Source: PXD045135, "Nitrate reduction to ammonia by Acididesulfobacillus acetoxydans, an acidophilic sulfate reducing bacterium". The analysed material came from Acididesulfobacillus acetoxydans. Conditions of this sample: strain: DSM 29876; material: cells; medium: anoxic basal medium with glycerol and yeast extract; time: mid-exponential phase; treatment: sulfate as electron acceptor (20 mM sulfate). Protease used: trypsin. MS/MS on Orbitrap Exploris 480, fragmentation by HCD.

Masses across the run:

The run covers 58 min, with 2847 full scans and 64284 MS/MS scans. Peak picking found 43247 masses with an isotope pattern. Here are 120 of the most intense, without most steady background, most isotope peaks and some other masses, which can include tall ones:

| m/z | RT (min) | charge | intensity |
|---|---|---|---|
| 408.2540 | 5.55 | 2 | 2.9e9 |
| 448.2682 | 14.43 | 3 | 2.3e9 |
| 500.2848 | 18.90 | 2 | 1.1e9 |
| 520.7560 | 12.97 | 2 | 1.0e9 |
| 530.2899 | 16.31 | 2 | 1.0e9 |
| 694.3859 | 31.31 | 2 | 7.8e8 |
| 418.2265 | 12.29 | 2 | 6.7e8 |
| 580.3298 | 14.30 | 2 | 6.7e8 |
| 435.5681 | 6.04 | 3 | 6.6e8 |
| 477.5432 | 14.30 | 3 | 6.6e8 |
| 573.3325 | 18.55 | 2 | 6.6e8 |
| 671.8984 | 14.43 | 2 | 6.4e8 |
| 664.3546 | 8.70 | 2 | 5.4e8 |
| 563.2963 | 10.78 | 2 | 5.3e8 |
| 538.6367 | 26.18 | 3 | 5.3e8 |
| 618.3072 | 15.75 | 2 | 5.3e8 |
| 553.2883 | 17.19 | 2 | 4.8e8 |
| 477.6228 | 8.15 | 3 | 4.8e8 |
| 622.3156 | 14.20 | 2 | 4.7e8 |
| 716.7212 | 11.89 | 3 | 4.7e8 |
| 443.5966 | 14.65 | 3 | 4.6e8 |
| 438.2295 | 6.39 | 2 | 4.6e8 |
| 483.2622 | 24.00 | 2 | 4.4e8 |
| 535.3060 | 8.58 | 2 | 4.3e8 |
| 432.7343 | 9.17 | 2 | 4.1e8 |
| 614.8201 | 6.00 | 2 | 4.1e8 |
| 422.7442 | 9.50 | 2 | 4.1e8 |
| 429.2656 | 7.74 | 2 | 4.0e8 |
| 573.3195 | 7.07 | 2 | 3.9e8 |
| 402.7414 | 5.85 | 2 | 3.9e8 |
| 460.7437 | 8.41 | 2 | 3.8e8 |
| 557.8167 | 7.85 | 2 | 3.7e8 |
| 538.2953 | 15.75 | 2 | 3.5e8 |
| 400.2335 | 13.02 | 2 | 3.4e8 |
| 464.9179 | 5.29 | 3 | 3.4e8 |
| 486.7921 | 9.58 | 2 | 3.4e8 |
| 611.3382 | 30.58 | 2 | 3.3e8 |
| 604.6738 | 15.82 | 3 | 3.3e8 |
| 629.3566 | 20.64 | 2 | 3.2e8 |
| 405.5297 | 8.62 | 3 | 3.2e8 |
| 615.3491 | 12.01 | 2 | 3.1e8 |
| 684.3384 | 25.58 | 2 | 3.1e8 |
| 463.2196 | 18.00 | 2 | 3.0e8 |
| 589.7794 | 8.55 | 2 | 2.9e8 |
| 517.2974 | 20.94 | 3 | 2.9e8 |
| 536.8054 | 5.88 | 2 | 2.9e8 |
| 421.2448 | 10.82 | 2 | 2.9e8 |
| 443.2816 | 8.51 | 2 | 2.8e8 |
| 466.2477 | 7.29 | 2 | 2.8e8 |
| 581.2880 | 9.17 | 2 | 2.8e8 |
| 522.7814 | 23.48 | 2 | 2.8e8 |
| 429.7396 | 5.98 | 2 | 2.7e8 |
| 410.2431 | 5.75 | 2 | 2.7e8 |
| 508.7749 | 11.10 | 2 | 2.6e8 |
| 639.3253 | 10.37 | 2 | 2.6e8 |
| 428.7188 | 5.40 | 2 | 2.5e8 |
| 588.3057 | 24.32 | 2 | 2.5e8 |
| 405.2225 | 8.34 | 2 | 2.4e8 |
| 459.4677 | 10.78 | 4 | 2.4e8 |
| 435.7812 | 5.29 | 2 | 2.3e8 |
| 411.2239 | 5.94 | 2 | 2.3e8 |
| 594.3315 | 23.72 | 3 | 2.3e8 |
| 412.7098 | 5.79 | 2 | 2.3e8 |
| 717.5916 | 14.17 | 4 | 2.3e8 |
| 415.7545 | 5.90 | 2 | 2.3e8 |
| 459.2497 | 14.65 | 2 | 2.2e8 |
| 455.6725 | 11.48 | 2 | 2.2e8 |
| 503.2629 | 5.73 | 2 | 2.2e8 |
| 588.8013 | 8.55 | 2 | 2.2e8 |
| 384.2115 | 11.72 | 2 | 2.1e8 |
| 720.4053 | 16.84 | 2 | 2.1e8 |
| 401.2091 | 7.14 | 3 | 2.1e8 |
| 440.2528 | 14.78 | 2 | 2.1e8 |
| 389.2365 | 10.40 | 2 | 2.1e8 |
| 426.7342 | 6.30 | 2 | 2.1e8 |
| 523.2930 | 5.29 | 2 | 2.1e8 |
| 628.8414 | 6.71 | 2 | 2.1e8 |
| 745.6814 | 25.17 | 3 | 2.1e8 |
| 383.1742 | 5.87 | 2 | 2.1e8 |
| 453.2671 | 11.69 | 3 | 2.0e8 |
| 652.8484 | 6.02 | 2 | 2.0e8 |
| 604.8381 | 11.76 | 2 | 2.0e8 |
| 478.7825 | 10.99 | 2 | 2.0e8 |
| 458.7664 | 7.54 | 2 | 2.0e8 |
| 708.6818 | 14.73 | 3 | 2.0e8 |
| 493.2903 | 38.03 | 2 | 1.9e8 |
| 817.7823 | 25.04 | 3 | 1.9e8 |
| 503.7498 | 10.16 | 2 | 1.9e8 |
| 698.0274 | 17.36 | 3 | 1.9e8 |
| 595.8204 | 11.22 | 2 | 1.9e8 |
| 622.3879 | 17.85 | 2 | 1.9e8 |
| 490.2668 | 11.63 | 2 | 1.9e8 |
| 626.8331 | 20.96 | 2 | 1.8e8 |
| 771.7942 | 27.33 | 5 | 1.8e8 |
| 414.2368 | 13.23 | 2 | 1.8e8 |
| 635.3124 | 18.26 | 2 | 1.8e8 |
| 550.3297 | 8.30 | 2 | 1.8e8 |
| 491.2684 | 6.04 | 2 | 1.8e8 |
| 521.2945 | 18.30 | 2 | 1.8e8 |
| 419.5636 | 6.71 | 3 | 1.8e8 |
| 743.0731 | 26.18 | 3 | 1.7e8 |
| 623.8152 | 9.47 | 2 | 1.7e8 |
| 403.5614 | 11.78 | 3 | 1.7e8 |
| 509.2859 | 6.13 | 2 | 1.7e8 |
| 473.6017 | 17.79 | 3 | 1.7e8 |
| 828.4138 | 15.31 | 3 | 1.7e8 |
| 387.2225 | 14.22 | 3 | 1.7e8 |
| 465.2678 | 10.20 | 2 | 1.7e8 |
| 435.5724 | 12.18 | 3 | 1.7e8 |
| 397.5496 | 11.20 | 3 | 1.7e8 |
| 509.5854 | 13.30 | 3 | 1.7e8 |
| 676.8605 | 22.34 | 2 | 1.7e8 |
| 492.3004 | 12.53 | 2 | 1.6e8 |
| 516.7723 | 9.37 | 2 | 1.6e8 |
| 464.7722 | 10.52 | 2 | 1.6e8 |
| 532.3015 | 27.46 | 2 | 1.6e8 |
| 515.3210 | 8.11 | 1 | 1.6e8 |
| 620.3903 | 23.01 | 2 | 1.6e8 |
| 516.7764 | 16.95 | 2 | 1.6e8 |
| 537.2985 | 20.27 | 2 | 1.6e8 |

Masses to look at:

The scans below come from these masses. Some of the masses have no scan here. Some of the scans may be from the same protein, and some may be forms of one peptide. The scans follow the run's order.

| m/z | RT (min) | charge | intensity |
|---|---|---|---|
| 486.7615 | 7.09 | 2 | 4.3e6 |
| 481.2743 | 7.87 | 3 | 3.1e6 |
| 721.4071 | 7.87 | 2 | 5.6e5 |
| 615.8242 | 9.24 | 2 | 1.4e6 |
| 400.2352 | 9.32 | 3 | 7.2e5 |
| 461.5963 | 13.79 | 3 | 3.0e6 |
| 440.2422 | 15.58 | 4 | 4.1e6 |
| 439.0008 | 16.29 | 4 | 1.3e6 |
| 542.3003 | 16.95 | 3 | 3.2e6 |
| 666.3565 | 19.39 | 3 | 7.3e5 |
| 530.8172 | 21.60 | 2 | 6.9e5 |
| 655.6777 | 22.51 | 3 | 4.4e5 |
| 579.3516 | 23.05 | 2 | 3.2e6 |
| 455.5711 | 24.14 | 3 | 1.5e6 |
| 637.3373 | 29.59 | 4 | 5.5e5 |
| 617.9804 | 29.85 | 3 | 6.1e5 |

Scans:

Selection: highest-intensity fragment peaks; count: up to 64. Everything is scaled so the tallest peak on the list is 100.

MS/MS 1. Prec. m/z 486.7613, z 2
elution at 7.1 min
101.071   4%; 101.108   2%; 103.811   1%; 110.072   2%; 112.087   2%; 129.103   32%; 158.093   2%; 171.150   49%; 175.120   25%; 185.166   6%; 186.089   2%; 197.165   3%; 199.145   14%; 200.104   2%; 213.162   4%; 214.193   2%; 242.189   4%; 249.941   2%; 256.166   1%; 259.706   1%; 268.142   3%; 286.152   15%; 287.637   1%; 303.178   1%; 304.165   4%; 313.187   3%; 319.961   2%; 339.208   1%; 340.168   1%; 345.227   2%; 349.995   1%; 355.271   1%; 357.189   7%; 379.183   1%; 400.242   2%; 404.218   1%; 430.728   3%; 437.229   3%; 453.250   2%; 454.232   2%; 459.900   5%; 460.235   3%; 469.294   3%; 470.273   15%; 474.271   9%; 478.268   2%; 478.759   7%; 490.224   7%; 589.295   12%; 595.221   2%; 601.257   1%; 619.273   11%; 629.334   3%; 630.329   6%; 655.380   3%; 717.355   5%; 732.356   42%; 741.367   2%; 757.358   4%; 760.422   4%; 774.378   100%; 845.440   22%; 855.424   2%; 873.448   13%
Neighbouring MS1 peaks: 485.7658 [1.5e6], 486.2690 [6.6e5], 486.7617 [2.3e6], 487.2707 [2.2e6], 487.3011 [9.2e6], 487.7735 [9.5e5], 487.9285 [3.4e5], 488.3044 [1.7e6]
Explained peaks:
y1: 175.120
y3: 345.227
y4: 474.271
y5: 589.295
y6: 717.355
y7: 774.378
y8: 873.448
y8^2+: 437.229
b2: 199.145
b3: 256.166
y1-17: 158.093
y7-17: 757.358
y7-17^2+: 379.183
a2: 171.150
GQ internal: 186.089
Q immonium: 101.071
R-17 immonium: 112.087
Proposed peptide: VVGQDEAVR
Estimated confidence: 0.99
Source protein: Chaperone protein ClpB (clpB, A0A8S0WGE1)

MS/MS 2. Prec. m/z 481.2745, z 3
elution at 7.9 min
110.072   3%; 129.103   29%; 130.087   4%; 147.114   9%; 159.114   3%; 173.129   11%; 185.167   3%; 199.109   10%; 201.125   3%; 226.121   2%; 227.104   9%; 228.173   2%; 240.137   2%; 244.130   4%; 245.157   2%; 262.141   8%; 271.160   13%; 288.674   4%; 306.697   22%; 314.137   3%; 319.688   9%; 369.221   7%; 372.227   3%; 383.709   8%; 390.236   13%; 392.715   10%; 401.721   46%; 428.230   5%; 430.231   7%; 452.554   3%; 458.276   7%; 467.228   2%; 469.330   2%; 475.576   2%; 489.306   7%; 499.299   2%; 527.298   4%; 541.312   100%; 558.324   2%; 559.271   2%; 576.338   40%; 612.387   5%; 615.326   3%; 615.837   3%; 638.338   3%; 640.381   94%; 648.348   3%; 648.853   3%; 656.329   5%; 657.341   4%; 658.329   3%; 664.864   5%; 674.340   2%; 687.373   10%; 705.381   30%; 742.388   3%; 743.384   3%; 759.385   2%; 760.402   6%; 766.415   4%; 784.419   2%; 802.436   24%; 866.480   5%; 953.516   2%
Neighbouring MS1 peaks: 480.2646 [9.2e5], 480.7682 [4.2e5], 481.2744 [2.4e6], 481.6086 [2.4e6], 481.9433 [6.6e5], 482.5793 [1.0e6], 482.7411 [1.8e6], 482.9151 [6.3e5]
Explained peaks:
y1: 147.114
y2: 262.141
y3: 390.236
y4: 489.306
y4^2+: 245.157
y5: 576.338
y5^2+: 288.674
y6: 705.381
y7: 802.436
y7^2+: 401.721
y11^2+: 615.326
y12^2+: 664.864
b5: 541.312
b5^2+: 271.160
b6: 640.381
b7^2+: 369.221
b8: 866.480
b9: 953.516
b12^2+: 648.348
y1-18: 129.103
y1-17: 130.087
y2-18: 244.130
y3-18: 372.227
y5-18: 558.324
y6-18: 687.373
y7-18: 784.419
y7-18^2+: 392.715
a2: 185.167
a6: 612.387
PE-28 internal: 199.109
PE internal: 227.104
VK internal: 228.173
PES internal: 314.137
VRGD internal: 428.230
SVKD internal: 430.231
PESVKD internal: 656.329
b12^2+ M+1: 648.853
Proposed peptide: IVRGDVPESVKDK
Estimated confidence: 0.99
Source protein: Chaperone protein ClpB (clpB, A0A8S0WGE1)

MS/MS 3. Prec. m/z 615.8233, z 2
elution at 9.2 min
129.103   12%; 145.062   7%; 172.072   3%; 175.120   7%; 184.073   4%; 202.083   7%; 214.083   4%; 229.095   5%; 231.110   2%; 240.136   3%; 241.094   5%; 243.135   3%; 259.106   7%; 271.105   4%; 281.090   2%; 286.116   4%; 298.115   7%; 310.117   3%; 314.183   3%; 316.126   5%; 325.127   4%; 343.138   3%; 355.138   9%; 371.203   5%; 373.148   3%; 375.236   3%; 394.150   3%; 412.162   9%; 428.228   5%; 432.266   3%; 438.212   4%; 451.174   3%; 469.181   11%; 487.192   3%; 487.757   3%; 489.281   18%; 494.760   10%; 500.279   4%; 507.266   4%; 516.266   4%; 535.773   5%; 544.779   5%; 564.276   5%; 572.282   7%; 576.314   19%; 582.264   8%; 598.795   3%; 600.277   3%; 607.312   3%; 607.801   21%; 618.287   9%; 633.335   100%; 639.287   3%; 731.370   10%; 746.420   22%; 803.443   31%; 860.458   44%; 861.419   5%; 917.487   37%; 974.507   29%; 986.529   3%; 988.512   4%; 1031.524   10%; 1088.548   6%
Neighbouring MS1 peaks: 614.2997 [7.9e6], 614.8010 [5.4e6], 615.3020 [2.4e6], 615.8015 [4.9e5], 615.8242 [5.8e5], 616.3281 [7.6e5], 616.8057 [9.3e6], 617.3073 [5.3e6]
Explained peaks:
y1: 175.120
y6: 618.287
y7: 731.370
y9: 988.512
y9^2+: 494.760
b2: 243.135
b4: 500.279
y6-18: 600.277
p-17^2+: 607.312
Proposed peptide: LEKELGEAEGR
Estimated confidence: 0.90
Source protein: Chaperone protein ClpB (clpB, A0A8S0WGE1)

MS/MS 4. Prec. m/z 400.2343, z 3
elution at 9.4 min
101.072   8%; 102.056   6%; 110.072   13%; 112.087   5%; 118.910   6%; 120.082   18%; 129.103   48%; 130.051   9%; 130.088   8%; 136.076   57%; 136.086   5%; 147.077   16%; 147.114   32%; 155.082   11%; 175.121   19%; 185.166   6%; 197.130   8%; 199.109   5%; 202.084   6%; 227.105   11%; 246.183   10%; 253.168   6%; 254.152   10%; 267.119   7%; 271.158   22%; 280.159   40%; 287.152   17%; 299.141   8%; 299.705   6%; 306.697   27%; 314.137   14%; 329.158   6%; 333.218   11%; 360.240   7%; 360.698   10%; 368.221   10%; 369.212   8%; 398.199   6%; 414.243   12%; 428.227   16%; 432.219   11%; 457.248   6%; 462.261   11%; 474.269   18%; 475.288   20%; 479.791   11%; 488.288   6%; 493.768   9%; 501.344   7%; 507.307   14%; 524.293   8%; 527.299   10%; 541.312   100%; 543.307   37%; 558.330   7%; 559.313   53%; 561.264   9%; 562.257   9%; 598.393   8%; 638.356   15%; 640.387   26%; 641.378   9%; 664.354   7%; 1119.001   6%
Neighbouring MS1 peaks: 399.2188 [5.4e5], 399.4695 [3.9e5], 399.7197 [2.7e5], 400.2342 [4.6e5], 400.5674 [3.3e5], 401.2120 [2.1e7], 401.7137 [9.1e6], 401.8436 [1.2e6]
Relative to scan 2, this peptide measures about 243.12 Da lighter. The peaks in common include scan 2's b5, b5^2+, b6, b7^2+ and y1. Moved by the same mass, divided by the ion's charge: that scan's y4 to 246.183 (y2 here), y5 to 333.218 (y3 here), y6 to 462.261 (y4 here), y7 to 559.313 (y5 here), y7^2+ to 280.159 (y5^2+ here).
Explained peaks:
y1: 147.114
y2: 246.183
y3: 333.218
y4: 462.261
y5: 559.313
y5^2+: 280.159
y9^2+: 493.768
y10^2+: 543.307
b5: 541.312
b5^2+: 271.158
b6: 640.387
b7^2+: 369.212
y1-18: 129.103
y1-17: 130.088
b5-17: 524.293
b7-17^2+: 360.698
a2: 185.166
VP internal: 197.130
PE-28 internal: 199.109
PE internal: 227.105
PES internal: 314.137
RGD internal: 329.158
VRGD internal: 428.227
E immonium: 102.056
R-17 immonium: 112.087
Proposed peptide: IVRGDVPESVK
Estimated confidence: 0.99
Source protein: Chaperone protein ClpB (clpB, A0A8S0WGE1)

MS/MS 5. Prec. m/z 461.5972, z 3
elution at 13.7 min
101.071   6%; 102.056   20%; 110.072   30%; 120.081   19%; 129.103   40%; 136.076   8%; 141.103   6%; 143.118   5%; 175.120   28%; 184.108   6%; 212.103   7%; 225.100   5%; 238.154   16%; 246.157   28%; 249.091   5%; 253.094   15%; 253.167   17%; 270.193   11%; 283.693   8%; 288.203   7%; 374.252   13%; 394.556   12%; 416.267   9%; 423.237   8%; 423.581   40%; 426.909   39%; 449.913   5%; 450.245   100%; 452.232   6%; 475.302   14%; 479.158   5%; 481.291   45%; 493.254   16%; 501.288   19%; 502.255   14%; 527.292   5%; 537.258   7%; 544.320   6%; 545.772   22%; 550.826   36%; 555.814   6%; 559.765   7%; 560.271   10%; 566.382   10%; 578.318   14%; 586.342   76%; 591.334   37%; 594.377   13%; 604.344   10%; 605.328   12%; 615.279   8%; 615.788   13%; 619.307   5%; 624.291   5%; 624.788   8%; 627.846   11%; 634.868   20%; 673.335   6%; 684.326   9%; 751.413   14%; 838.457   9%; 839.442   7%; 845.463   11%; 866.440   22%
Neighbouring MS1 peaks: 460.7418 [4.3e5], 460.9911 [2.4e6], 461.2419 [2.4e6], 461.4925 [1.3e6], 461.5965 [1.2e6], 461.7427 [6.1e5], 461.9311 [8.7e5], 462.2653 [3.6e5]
Explained peaks:
y1: 175.120
y2: 288.203
y3: 416.267
y4: 544.320
y7: 845.463
y7^2+: 423.237
y8^2+: 501.288
y9^2+: 550.826
y10^2+: 586.342
y11^2+: 634.868
y11^3+: 423.581
b2: 212.103
b8: 839.442
y4-17: 527.292
a2: 184.108
Q immonium: 101.071
F immonium: 120.081
Proposed peptide: NPAVRPGFQQIR
Estimated confidence: 0.99
Source protein: OsmC-like protein (DEACI_2887, A0A8S0WQ29)
Probable second peptide in the scan: LRPNIEDHDFETKAR, 4+, precursor 460.99. Ions: y2 246.157, b2 270.193, y3 374.252, y4 475.302, b4 481.291, b5 594.377, y5 604.344, y6 751.413, y7 866.440

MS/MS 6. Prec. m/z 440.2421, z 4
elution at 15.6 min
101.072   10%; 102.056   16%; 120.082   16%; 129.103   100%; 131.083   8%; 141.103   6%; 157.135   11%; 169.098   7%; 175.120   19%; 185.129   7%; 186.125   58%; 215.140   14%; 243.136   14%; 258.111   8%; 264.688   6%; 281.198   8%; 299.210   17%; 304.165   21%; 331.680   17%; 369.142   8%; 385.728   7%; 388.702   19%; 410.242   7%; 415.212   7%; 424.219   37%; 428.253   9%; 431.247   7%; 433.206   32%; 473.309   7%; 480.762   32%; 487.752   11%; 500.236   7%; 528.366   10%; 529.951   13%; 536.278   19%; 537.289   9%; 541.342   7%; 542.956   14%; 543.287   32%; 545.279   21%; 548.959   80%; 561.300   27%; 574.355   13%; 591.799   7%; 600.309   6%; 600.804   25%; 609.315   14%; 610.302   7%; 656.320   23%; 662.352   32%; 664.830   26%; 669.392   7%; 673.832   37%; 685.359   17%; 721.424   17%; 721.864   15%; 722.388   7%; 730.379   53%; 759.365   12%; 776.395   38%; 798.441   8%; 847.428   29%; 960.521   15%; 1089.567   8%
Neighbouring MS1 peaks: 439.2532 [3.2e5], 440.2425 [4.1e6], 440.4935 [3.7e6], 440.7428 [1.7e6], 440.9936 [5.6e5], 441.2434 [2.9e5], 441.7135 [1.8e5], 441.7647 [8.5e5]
Explained peaks:
y1: 175.120
y2: 304.165
y3: 433.206
y4: 561.300
y5: 662.352
y5^2+: 331.680
y6: 776.395
y6^2+: 388.702
y7: 847.428
y7^2+: 424.219
y8: 960.521
y8^2+: 480.762
y9: 1089.567
y9^2+: 545.279
y10^2+: 609.315
y11^2+: 673.832
y12^2+: 730.379
y13^3+: 529.951
y14^3+: 548.959
b3: 299.210
b5: 541.342
b6: 669.392
b7: 798.441
y4-18: 543.287
y6-17: 759.365
y7-18^2+: 415.212
y9-18^2+: 536.278
y10-18^2+: 600.309
y10-17^2+: 600.804
y11-18^2+: 664.830
y12-17^2+: 721.864
b3-18: 281.198
b3-18^2+: 141.103
LA-28 internal: 157.135
LA internal: 185.129
GK internal: 186.125
IE-28 internal: 215.140
IE internal: 243.136
EQ internal: 258.111
GKIE internal: 428.253
IEQE internal: 500.236
Q immonium: 101.072
E immonium: 102.056
Proposed peptide: LGKIEQELANTKEER
Estimated confidence: 0.99
Source protein: Chaperone protein ClpB (clpB, A0A8S0WGE1)

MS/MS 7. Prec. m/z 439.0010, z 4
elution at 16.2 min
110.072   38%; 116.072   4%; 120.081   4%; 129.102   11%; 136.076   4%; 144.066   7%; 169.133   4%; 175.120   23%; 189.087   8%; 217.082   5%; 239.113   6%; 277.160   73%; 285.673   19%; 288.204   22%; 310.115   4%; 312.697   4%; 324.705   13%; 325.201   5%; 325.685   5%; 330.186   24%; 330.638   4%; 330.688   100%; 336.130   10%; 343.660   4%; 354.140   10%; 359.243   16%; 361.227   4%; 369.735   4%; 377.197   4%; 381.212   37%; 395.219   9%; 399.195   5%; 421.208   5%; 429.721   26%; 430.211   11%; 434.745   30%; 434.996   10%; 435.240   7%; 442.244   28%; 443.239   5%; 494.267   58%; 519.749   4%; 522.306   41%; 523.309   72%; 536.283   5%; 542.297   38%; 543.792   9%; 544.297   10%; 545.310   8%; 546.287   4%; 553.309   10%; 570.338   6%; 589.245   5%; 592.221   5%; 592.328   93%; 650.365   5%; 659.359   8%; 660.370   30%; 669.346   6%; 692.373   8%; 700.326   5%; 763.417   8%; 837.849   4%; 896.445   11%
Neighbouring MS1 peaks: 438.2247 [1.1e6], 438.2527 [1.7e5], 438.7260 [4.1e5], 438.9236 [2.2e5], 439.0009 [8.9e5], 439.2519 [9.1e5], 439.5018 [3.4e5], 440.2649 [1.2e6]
Explained peaks:
y1: 175.120
y2: 288.204
y4: 546.287
y8^2+: 494.267
y10^2+: 592.328
y10^3+: 395.219
y14^3+: 542.297
b5: 570.338
b5^2+: 285.673
b3-17: 325.201
b5-17: 553.309
b5-17^2+: 277.160
b6-17: 650.365
b6-17^2+: 325.685
p-17^4+: 434.745
GRLD internal: 442.244
p-17^4+ M+1: 434.996
Proposed peptide: KGRLDPVIGRDEEIR
Estimated confidence: 0.99
Source protein: Chaperone protein ClpB (clpB, A0A8S0WGE1)

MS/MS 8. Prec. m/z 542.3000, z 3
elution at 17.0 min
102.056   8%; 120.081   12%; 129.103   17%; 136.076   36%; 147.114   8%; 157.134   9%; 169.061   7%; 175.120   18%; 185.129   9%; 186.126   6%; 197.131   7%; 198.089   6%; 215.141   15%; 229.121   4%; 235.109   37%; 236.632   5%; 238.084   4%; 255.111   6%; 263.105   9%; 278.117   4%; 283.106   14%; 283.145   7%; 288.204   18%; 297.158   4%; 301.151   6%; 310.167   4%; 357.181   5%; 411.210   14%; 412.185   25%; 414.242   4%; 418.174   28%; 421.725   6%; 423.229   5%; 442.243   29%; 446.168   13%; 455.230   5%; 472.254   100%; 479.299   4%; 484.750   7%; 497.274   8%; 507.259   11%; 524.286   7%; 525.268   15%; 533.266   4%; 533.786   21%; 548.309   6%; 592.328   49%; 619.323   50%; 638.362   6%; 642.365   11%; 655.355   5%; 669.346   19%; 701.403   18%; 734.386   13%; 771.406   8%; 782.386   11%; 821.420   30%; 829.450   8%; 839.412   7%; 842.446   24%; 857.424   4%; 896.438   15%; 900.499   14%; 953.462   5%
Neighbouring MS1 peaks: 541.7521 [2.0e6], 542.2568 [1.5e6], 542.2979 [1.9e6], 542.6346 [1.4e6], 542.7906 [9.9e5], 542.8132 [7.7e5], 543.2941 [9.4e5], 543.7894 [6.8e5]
Compared with scan 7, this peptide measures about 128.10 Da lighter. Recurring here: that scan's y1, y2 and y10^2+. Moved by the same mass: that scan's b5 to 442.243 (b4 here).
Explained peaks:
y1: 175.120
y2: 288.204
y10^2+: 592.328
b4: 442.243
b6: 638.362
b12^2+: 669.346
E immonium: 102.056
Proposed peptide: GRLDPVIGRDEEIR
Estimated confidence: 0.90
Source protein: Chaperone protein ClpB (clpB, A0A8S0WGE1)
Probable second peptide in the scan: ELAEYFGKK, 2+, precursor 542.79. Ions: y1 147.114, y4 479.299, y5 642.365, y6 771.406, y7 842.446

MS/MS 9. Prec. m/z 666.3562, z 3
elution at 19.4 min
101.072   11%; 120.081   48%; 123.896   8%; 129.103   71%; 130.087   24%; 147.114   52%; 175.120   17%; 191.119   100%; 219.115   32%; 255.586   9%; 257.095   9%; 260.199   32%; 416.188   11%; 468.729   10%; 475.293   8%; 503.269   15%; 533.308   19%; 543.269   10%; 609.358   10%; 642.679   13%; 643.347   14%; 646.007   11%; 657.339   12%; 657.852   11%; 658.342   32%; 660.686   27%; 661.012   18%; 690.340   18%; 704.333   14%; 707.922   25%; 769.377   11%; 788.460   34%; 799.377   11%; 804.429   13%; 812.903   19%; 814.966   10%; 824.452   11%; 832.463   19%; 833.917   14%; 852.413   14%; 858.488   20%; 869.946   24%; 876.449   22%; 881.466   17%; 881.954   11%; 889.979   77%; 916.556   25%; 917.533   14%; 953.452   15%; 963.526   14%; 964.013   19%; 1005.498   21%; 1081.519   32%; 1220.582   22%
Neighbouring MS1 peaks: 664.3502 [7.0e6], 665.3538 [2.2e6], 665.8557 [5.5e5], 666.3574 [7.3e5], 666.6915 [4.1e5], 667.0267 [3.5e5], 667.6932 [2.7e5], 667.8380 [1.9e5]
Explained peaks:
y1: 147.114
y2: 260.199
y7: 788.460
y8: 916.556
y14^2+: 832.463
y15^2+: 889.979
y16^2+: 963.526
y16^3+: 642.679
b2: 219.115
b7: 852.413
b8: 953.452
b9: 1081.519
b14^2+: 812.903
y1-18: 129.103
y1-17: 130.087
y15-17^2+: 881.466
b12-17^2+: 704.333
a2: 191.119
p-17^3+: 660.686
Q immonium: 101.072
F immonium: 120.081
Proposed peptide: AFDTNRFTQKSQEAIIK
Estimated confidence: 0.99
Source protein: Chaperone protein ClpB (clpB, A0A8S0WGE1)

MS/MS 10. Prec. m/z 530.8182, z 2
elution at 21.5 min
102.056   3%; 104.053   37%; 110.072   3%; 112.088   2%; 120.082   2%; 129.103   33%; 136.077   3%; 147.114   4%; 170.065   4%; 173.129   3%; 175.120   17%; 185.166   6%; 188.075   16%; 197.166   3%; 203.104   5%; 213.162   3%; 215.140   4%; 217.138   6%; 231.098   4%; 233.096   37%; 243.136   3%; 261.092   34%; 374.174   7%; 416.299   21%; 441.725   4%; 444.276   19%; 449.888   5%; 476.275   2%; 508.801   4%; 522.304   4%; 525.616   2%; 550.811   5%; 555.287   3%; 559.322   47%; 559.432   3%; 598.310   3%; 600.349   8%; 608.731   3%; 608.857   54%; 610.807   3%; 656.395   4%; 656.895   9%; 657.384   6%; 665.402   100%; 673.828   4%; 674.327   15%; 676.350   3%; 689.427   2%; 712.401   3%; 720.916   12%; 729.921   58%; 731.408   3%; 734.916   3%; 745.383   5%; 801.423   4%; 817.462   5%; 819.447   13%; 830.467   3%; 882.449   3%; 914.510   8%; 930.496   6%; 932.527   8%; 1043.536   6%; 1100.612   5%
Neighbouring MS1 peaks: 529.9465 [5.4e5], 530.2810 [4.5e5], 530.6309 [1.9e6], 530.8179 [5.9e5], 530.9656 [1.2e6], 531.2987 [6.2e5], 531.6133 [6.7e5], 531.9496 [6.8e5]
Explained peaks:
y1: 147.114
y4: 476.275
y7: 819.447
y8: 932.527
b8: 914.510
y1-18: 129.103
y7-18: 801.423
p-17^2+: 522.304
E immonium: 102.056
Proposed peptide: KLTLELSEK
Estimated confidence: 0.90
Source protein: Chaperone protein ClpB (clpB, A0A8S0WGE1)

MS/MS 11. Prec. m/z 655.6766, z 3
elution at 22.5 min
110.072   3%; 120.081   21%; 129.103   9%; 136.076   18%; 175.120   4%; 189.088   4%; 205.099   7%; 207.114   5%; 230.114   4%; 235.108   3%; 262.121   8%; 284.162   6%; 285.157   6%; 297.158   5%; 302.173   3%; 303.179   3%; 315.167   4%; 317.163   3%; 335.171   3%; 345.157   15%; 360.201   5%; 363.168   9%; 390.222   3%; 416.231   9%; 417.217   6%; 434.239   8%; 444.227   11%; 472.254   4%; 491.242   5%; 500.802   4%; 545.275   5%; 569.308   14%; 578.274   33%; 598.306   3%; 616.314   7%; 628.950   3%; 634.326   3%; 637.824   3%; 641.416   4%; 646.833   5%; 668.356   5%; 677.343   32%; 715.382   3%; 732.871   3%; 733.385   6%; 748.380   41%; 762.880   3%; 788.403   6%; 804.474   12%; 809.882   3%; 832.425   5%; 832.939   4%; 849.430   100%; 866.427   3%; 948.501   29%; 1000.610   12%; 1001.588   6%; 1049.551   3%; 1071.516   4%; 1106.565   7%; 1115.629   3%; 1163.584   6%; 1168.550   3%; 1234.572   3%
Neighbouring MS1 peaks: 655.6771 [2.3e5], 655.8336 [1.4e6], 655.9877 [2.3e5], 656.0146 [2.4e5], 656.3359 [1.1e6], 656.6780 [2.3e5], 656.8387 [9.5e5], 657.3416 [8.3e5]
Explained peaks:
y6: 641.416
y7: 804.474
y9: 1000.610
y9^2+: 500.802
y10: 1115.629
y12^2+: 668.356
y13^2+: 732.871
y15^2+: 832.425
b2: 189.088
b3: 302.173
y1-18: 129.103
y14-17^2+: 788.403
b3-18: 284.162
Y immonium: 136.076
Proposed peptide: TSLAQEGYDPVYGARPLK
Estimated confidence: 0.90
Source protein: Chaperone protein ClpB (clpB, A0A8S0WGE1)
Probable second peptide in the scan: FGGTVTAVSMGGAR, 2+, precursor 655.83. Ions: y1 175.120, b2 205.099, b3 262.121, y3 303.179, y4 360.201, b4 363.168, y5 491.242, y6 578.274, b7 634.326, y7 677.343, b8 733.385, y8 748.380, y9 849.430, y10 948.501, y11 1049.551, y12 1106.565, y13 1163.584

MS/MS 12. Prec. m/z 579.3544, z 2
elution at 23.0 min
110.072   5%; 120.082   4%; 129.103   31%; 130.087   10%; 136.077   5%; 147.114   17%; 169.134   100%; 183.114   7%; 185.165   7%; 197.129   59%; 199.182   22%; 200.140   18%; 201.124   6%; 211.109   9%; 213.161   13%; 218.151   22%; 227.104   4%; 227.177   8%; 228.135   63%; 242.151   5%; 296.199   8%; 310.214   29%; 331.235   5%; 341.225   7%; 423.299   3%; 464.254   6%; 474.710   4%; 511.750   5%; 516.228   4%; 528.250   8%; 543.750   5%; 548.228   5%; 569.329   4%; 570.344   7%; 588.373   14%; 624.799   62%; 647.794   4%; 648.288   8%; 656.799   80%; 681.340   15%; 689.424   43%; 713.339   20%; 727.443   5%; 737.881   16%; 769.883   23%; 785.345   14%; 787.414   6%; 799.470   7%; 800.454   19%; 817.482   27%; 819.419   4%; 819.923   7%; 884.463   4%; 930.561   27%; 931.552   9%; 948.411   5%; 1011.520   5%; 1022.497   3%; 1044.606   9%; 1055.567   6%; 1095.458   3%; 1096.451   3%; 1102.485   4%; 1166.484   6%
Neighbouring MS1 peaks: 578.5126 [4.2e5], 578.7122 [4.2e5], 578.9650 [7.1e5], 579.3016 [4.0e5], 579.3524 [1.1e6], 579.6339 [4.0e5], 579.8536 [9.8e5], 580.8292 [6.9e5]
Explained peaks:
y1: 147.114
y2: 218.151
y3: 331.235
y6: 588.373
y7: 689.424
y8: 817.482
y9: 930.561
y10: 1044.606
b2: 228.135
y1-18: 129.103
y1-17: 130.087
y2-17: 201.124
y8-18: 799.470
y8-17: 800.454
b2-17: 211.109
a2: 200.140
p-18^2+: 570.344
Proposed peptide: LNIQTGSLIAK
Estimated confidence: 0.99
Source protein: Chaperone protein ClpB (clpB, A0A8S0WGE1)

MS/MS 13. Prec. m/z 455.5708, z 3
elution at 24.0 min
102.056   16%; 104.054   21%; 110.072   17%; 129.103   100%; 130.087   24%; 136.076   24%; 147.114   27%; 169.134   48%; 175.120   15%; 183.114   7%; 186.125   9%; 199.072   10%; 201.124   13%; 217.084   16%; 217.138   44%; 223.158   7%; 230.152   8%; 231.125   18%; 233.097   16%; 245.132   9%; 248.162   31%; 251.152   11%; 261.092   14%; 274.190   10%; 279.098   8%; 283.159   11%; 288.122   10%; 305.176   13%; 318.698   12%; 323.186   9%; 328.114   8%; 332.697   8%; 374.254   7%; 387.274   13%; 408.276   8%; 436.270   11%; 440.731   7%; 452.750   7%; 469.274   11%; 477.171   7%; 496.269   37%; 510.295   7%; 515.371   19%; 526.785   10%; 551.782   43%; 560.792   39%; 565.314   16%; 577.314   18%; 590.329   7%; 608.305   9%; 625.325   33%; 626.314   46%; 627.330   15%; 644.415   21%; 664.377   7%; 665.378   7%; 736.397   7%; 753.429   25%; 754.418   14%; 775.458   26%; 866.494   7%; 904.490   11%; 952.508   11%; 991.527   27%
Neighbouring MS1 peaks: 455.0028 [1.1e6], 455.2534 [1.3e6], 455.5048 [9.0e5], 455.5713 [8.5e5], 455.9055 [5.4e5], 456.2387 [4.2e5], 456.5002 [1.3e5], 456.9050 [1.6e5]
Explained peaks:
y1: 175.120
y2: 274.190
y3: 387.274
y4: 515.371
y5: 644.415
y6: 775.458
y7^2+: 452.750
y8: 991.527
y8^2+: 496.269
y9^2+: 560.792
y10^2+: 626.314
b2: 245.132
y9-18^2+: 551.782
a2: 217.138
MESE internal: 477.171
E immonium: 102.056
M immonium: 104.054
Proposed peptide: LMESEMEKLVR
Estimated confidence: 0.99
Source protein: Chaperone protein ClpB (clpB, A0A8S0WGE1)
Probable second peptide in the scan: GKHIEVTDALKDYVTK, 4+, precursor 455.00. Ions: y1 147.114, b2 186.125, y2 248.162, b3 323.186, b4 436.270, y4 510.295, b5 565.314, y5 625.325

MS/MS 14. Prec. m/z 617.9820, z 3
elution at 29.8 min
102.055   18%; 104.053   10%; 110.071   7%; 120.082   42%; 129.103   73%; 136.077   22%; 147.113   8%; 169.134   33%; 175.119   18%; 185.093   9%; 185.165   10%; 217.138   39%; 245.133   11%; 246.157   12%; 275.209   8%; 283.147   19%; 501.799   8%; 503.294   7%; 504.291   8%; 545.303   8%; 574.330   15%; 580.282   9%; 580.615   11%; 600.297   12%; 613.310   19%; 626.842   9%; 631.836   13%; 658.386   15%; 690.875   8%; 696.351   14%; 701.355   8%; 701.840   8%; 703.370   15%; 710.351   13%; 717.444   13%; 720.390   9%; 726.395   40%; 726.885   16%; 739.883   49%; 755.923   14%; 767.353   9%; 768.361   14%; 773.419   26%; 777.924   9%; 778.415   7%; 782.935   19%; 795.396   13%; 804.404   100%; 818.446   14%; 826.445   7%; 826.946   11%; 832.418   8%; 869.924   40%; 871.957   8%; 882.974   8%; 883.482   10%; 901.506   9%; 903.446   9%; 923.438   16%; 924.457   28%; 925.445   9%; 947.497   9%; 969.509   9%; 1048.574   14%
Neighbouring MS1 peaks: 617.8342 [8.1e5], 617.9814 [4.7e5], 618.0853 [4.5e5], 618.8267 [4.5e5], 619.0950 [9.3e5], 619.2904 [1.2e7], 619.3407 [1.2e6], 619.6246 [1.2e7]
Compared with scan 13, this peptide measures about 487.23 Da heavier. Shared peaks include that scan's b2 and y1. Moved by the same mass, divided by the ion's charge: scan 13's y7^2+ to 696.351 (y11^2+ here), y8^2+ to 739.883 (y12^2+ here), y9^2+ to 804.404 (y13^2+ here), y10^2+ to 869.924 (y14^2+ here).
Explained peaks:
y1: 175.119
y2: 246.157
y8^2+: 501.799
y10^2+: 631.836
y11^2+: 696.351
y12^2+: 739.883
y13^2+: 804.404
y14^2+: 869.924
y14^3+: 580.282
b2: 245.133
y13-18^2+: 795.396
a2: 217.138
E immonium: 102.055
M immonium: 104.053
y14^3+ M+1: 580.615
Proposed peptide: LMESEMEKLVRMEAR
Estimated confidence: 0.99
Source protein: Chaperone protein ClpB (clpB, A0A8S0WGE1)
Probable second peptide in the scan: RANAAEIEQLRQAIAEEAEKAR, 4+, precursor 617.58. Ions: y4 503.294, y5 574.330, b6 613.310, b7 726.395, y7 832.418

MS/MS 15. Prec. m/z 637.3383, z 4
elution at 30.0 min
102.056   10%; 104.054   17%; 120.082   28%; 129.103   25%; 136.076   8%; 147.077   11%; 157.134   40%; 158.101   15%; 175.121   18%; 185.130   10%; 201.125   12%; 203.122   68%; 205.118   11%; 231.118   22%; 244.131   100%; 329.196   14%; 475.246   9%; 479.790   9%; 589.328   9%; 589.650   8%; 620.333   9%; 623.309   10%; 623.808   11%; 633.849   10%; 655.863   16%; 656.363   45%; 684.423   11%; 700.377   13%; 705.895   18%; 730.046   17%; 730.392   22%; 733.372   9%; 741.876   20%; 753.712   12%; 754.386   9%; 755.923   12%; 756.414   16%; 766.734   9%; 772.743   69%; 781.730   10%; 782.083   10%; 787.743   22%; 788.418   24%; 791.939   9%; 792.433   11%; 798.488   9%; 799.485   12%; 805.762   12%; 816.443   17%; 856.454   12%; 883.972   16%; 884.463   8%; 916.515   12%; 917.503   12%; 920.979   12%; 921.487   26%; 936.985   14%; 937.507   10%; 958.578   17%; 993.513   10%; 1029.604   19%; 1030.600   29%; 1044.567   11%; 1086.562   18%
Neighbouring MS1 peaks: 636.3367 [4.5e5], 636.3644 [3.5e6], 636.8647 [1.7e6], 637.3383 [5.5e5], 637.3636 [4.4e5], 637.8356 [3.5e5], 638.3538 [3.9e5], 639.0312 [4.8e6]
Explained peaks:
y1: 175.121
y9: 1044.567
y16^2+: 993.513
y18^3+: 730.046
y20^3+: 772.743
y21^3+: 805.762
b2: 231.118
b16^2+: 936.985
a2: 203.122
E immonium: 102.056
M immonium: 104.054
Y immonium: 136.076
Proposed peptide: MVGATTLDEYRKHIEKDAALER
Estimated confidence: 0.90
Source protein: Chaperone protein ClpB (clpB, A0A8S0WGE1)

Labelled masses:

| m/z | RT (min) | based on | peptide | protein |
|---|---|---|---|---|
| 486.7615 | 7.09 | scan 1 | VVGQDEAVR | clpB |
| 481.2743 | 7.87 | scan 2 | IVRGDVPESVKDK | clpB |
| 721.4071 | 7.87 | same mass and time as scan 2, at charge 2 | IVRGDVPESVKDK | clpB |
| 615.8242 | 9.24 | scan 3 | LEKELGEAEGR | clpB |
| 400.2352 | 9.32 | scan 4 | IVRGDVPESVK | clpB |
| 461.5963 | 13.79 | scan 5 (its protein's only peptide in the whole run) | NPAVRPGFQQIR | OsmC-like protein (A0A8S0WQ29) (rests on one peptide) |
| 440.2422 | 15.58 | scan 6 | LGKIEQELANTKEER | clpB |
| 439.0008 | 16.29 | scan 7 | KGRLDPVIGRDEEIR | clpB |
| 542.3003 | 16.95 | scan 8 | GRLDPVIGRDEEIR | clpB |
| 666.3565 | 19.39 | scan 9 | AFDTNRFTQKSQEAIIK | clpB |
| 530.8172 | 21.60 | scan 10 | KLTLELSEK | clpB |
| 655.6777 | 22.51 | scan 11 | TSLAQEGYDPVYGARPLK | clpB |
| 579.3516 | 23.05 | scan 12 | LNIQTGSLIAK | clpB |
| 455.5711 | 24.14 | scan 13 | LMESEMEKLVR | clpB |
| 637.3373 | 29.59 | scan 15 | MVGATTLDEYRKHIEKDAALER | clpB |
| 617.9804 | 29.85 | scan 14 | LMESEMEKLVRMEAR | clpB |

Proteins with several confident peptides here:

- Scans 1, 2, 3, 4, 6, 7, 8, 9, 10, 11, 12, 13, 14 and 15: 14 peptides of Chaperone protein ClpB (clpB, A0A8S0WGE1). These scans cover residues 2-18, 55-65, 177-191, 226-238, 312-333, 443-457, 511-521, 554-568, 573-581, 794-802 and 805-822 of its 865 residues.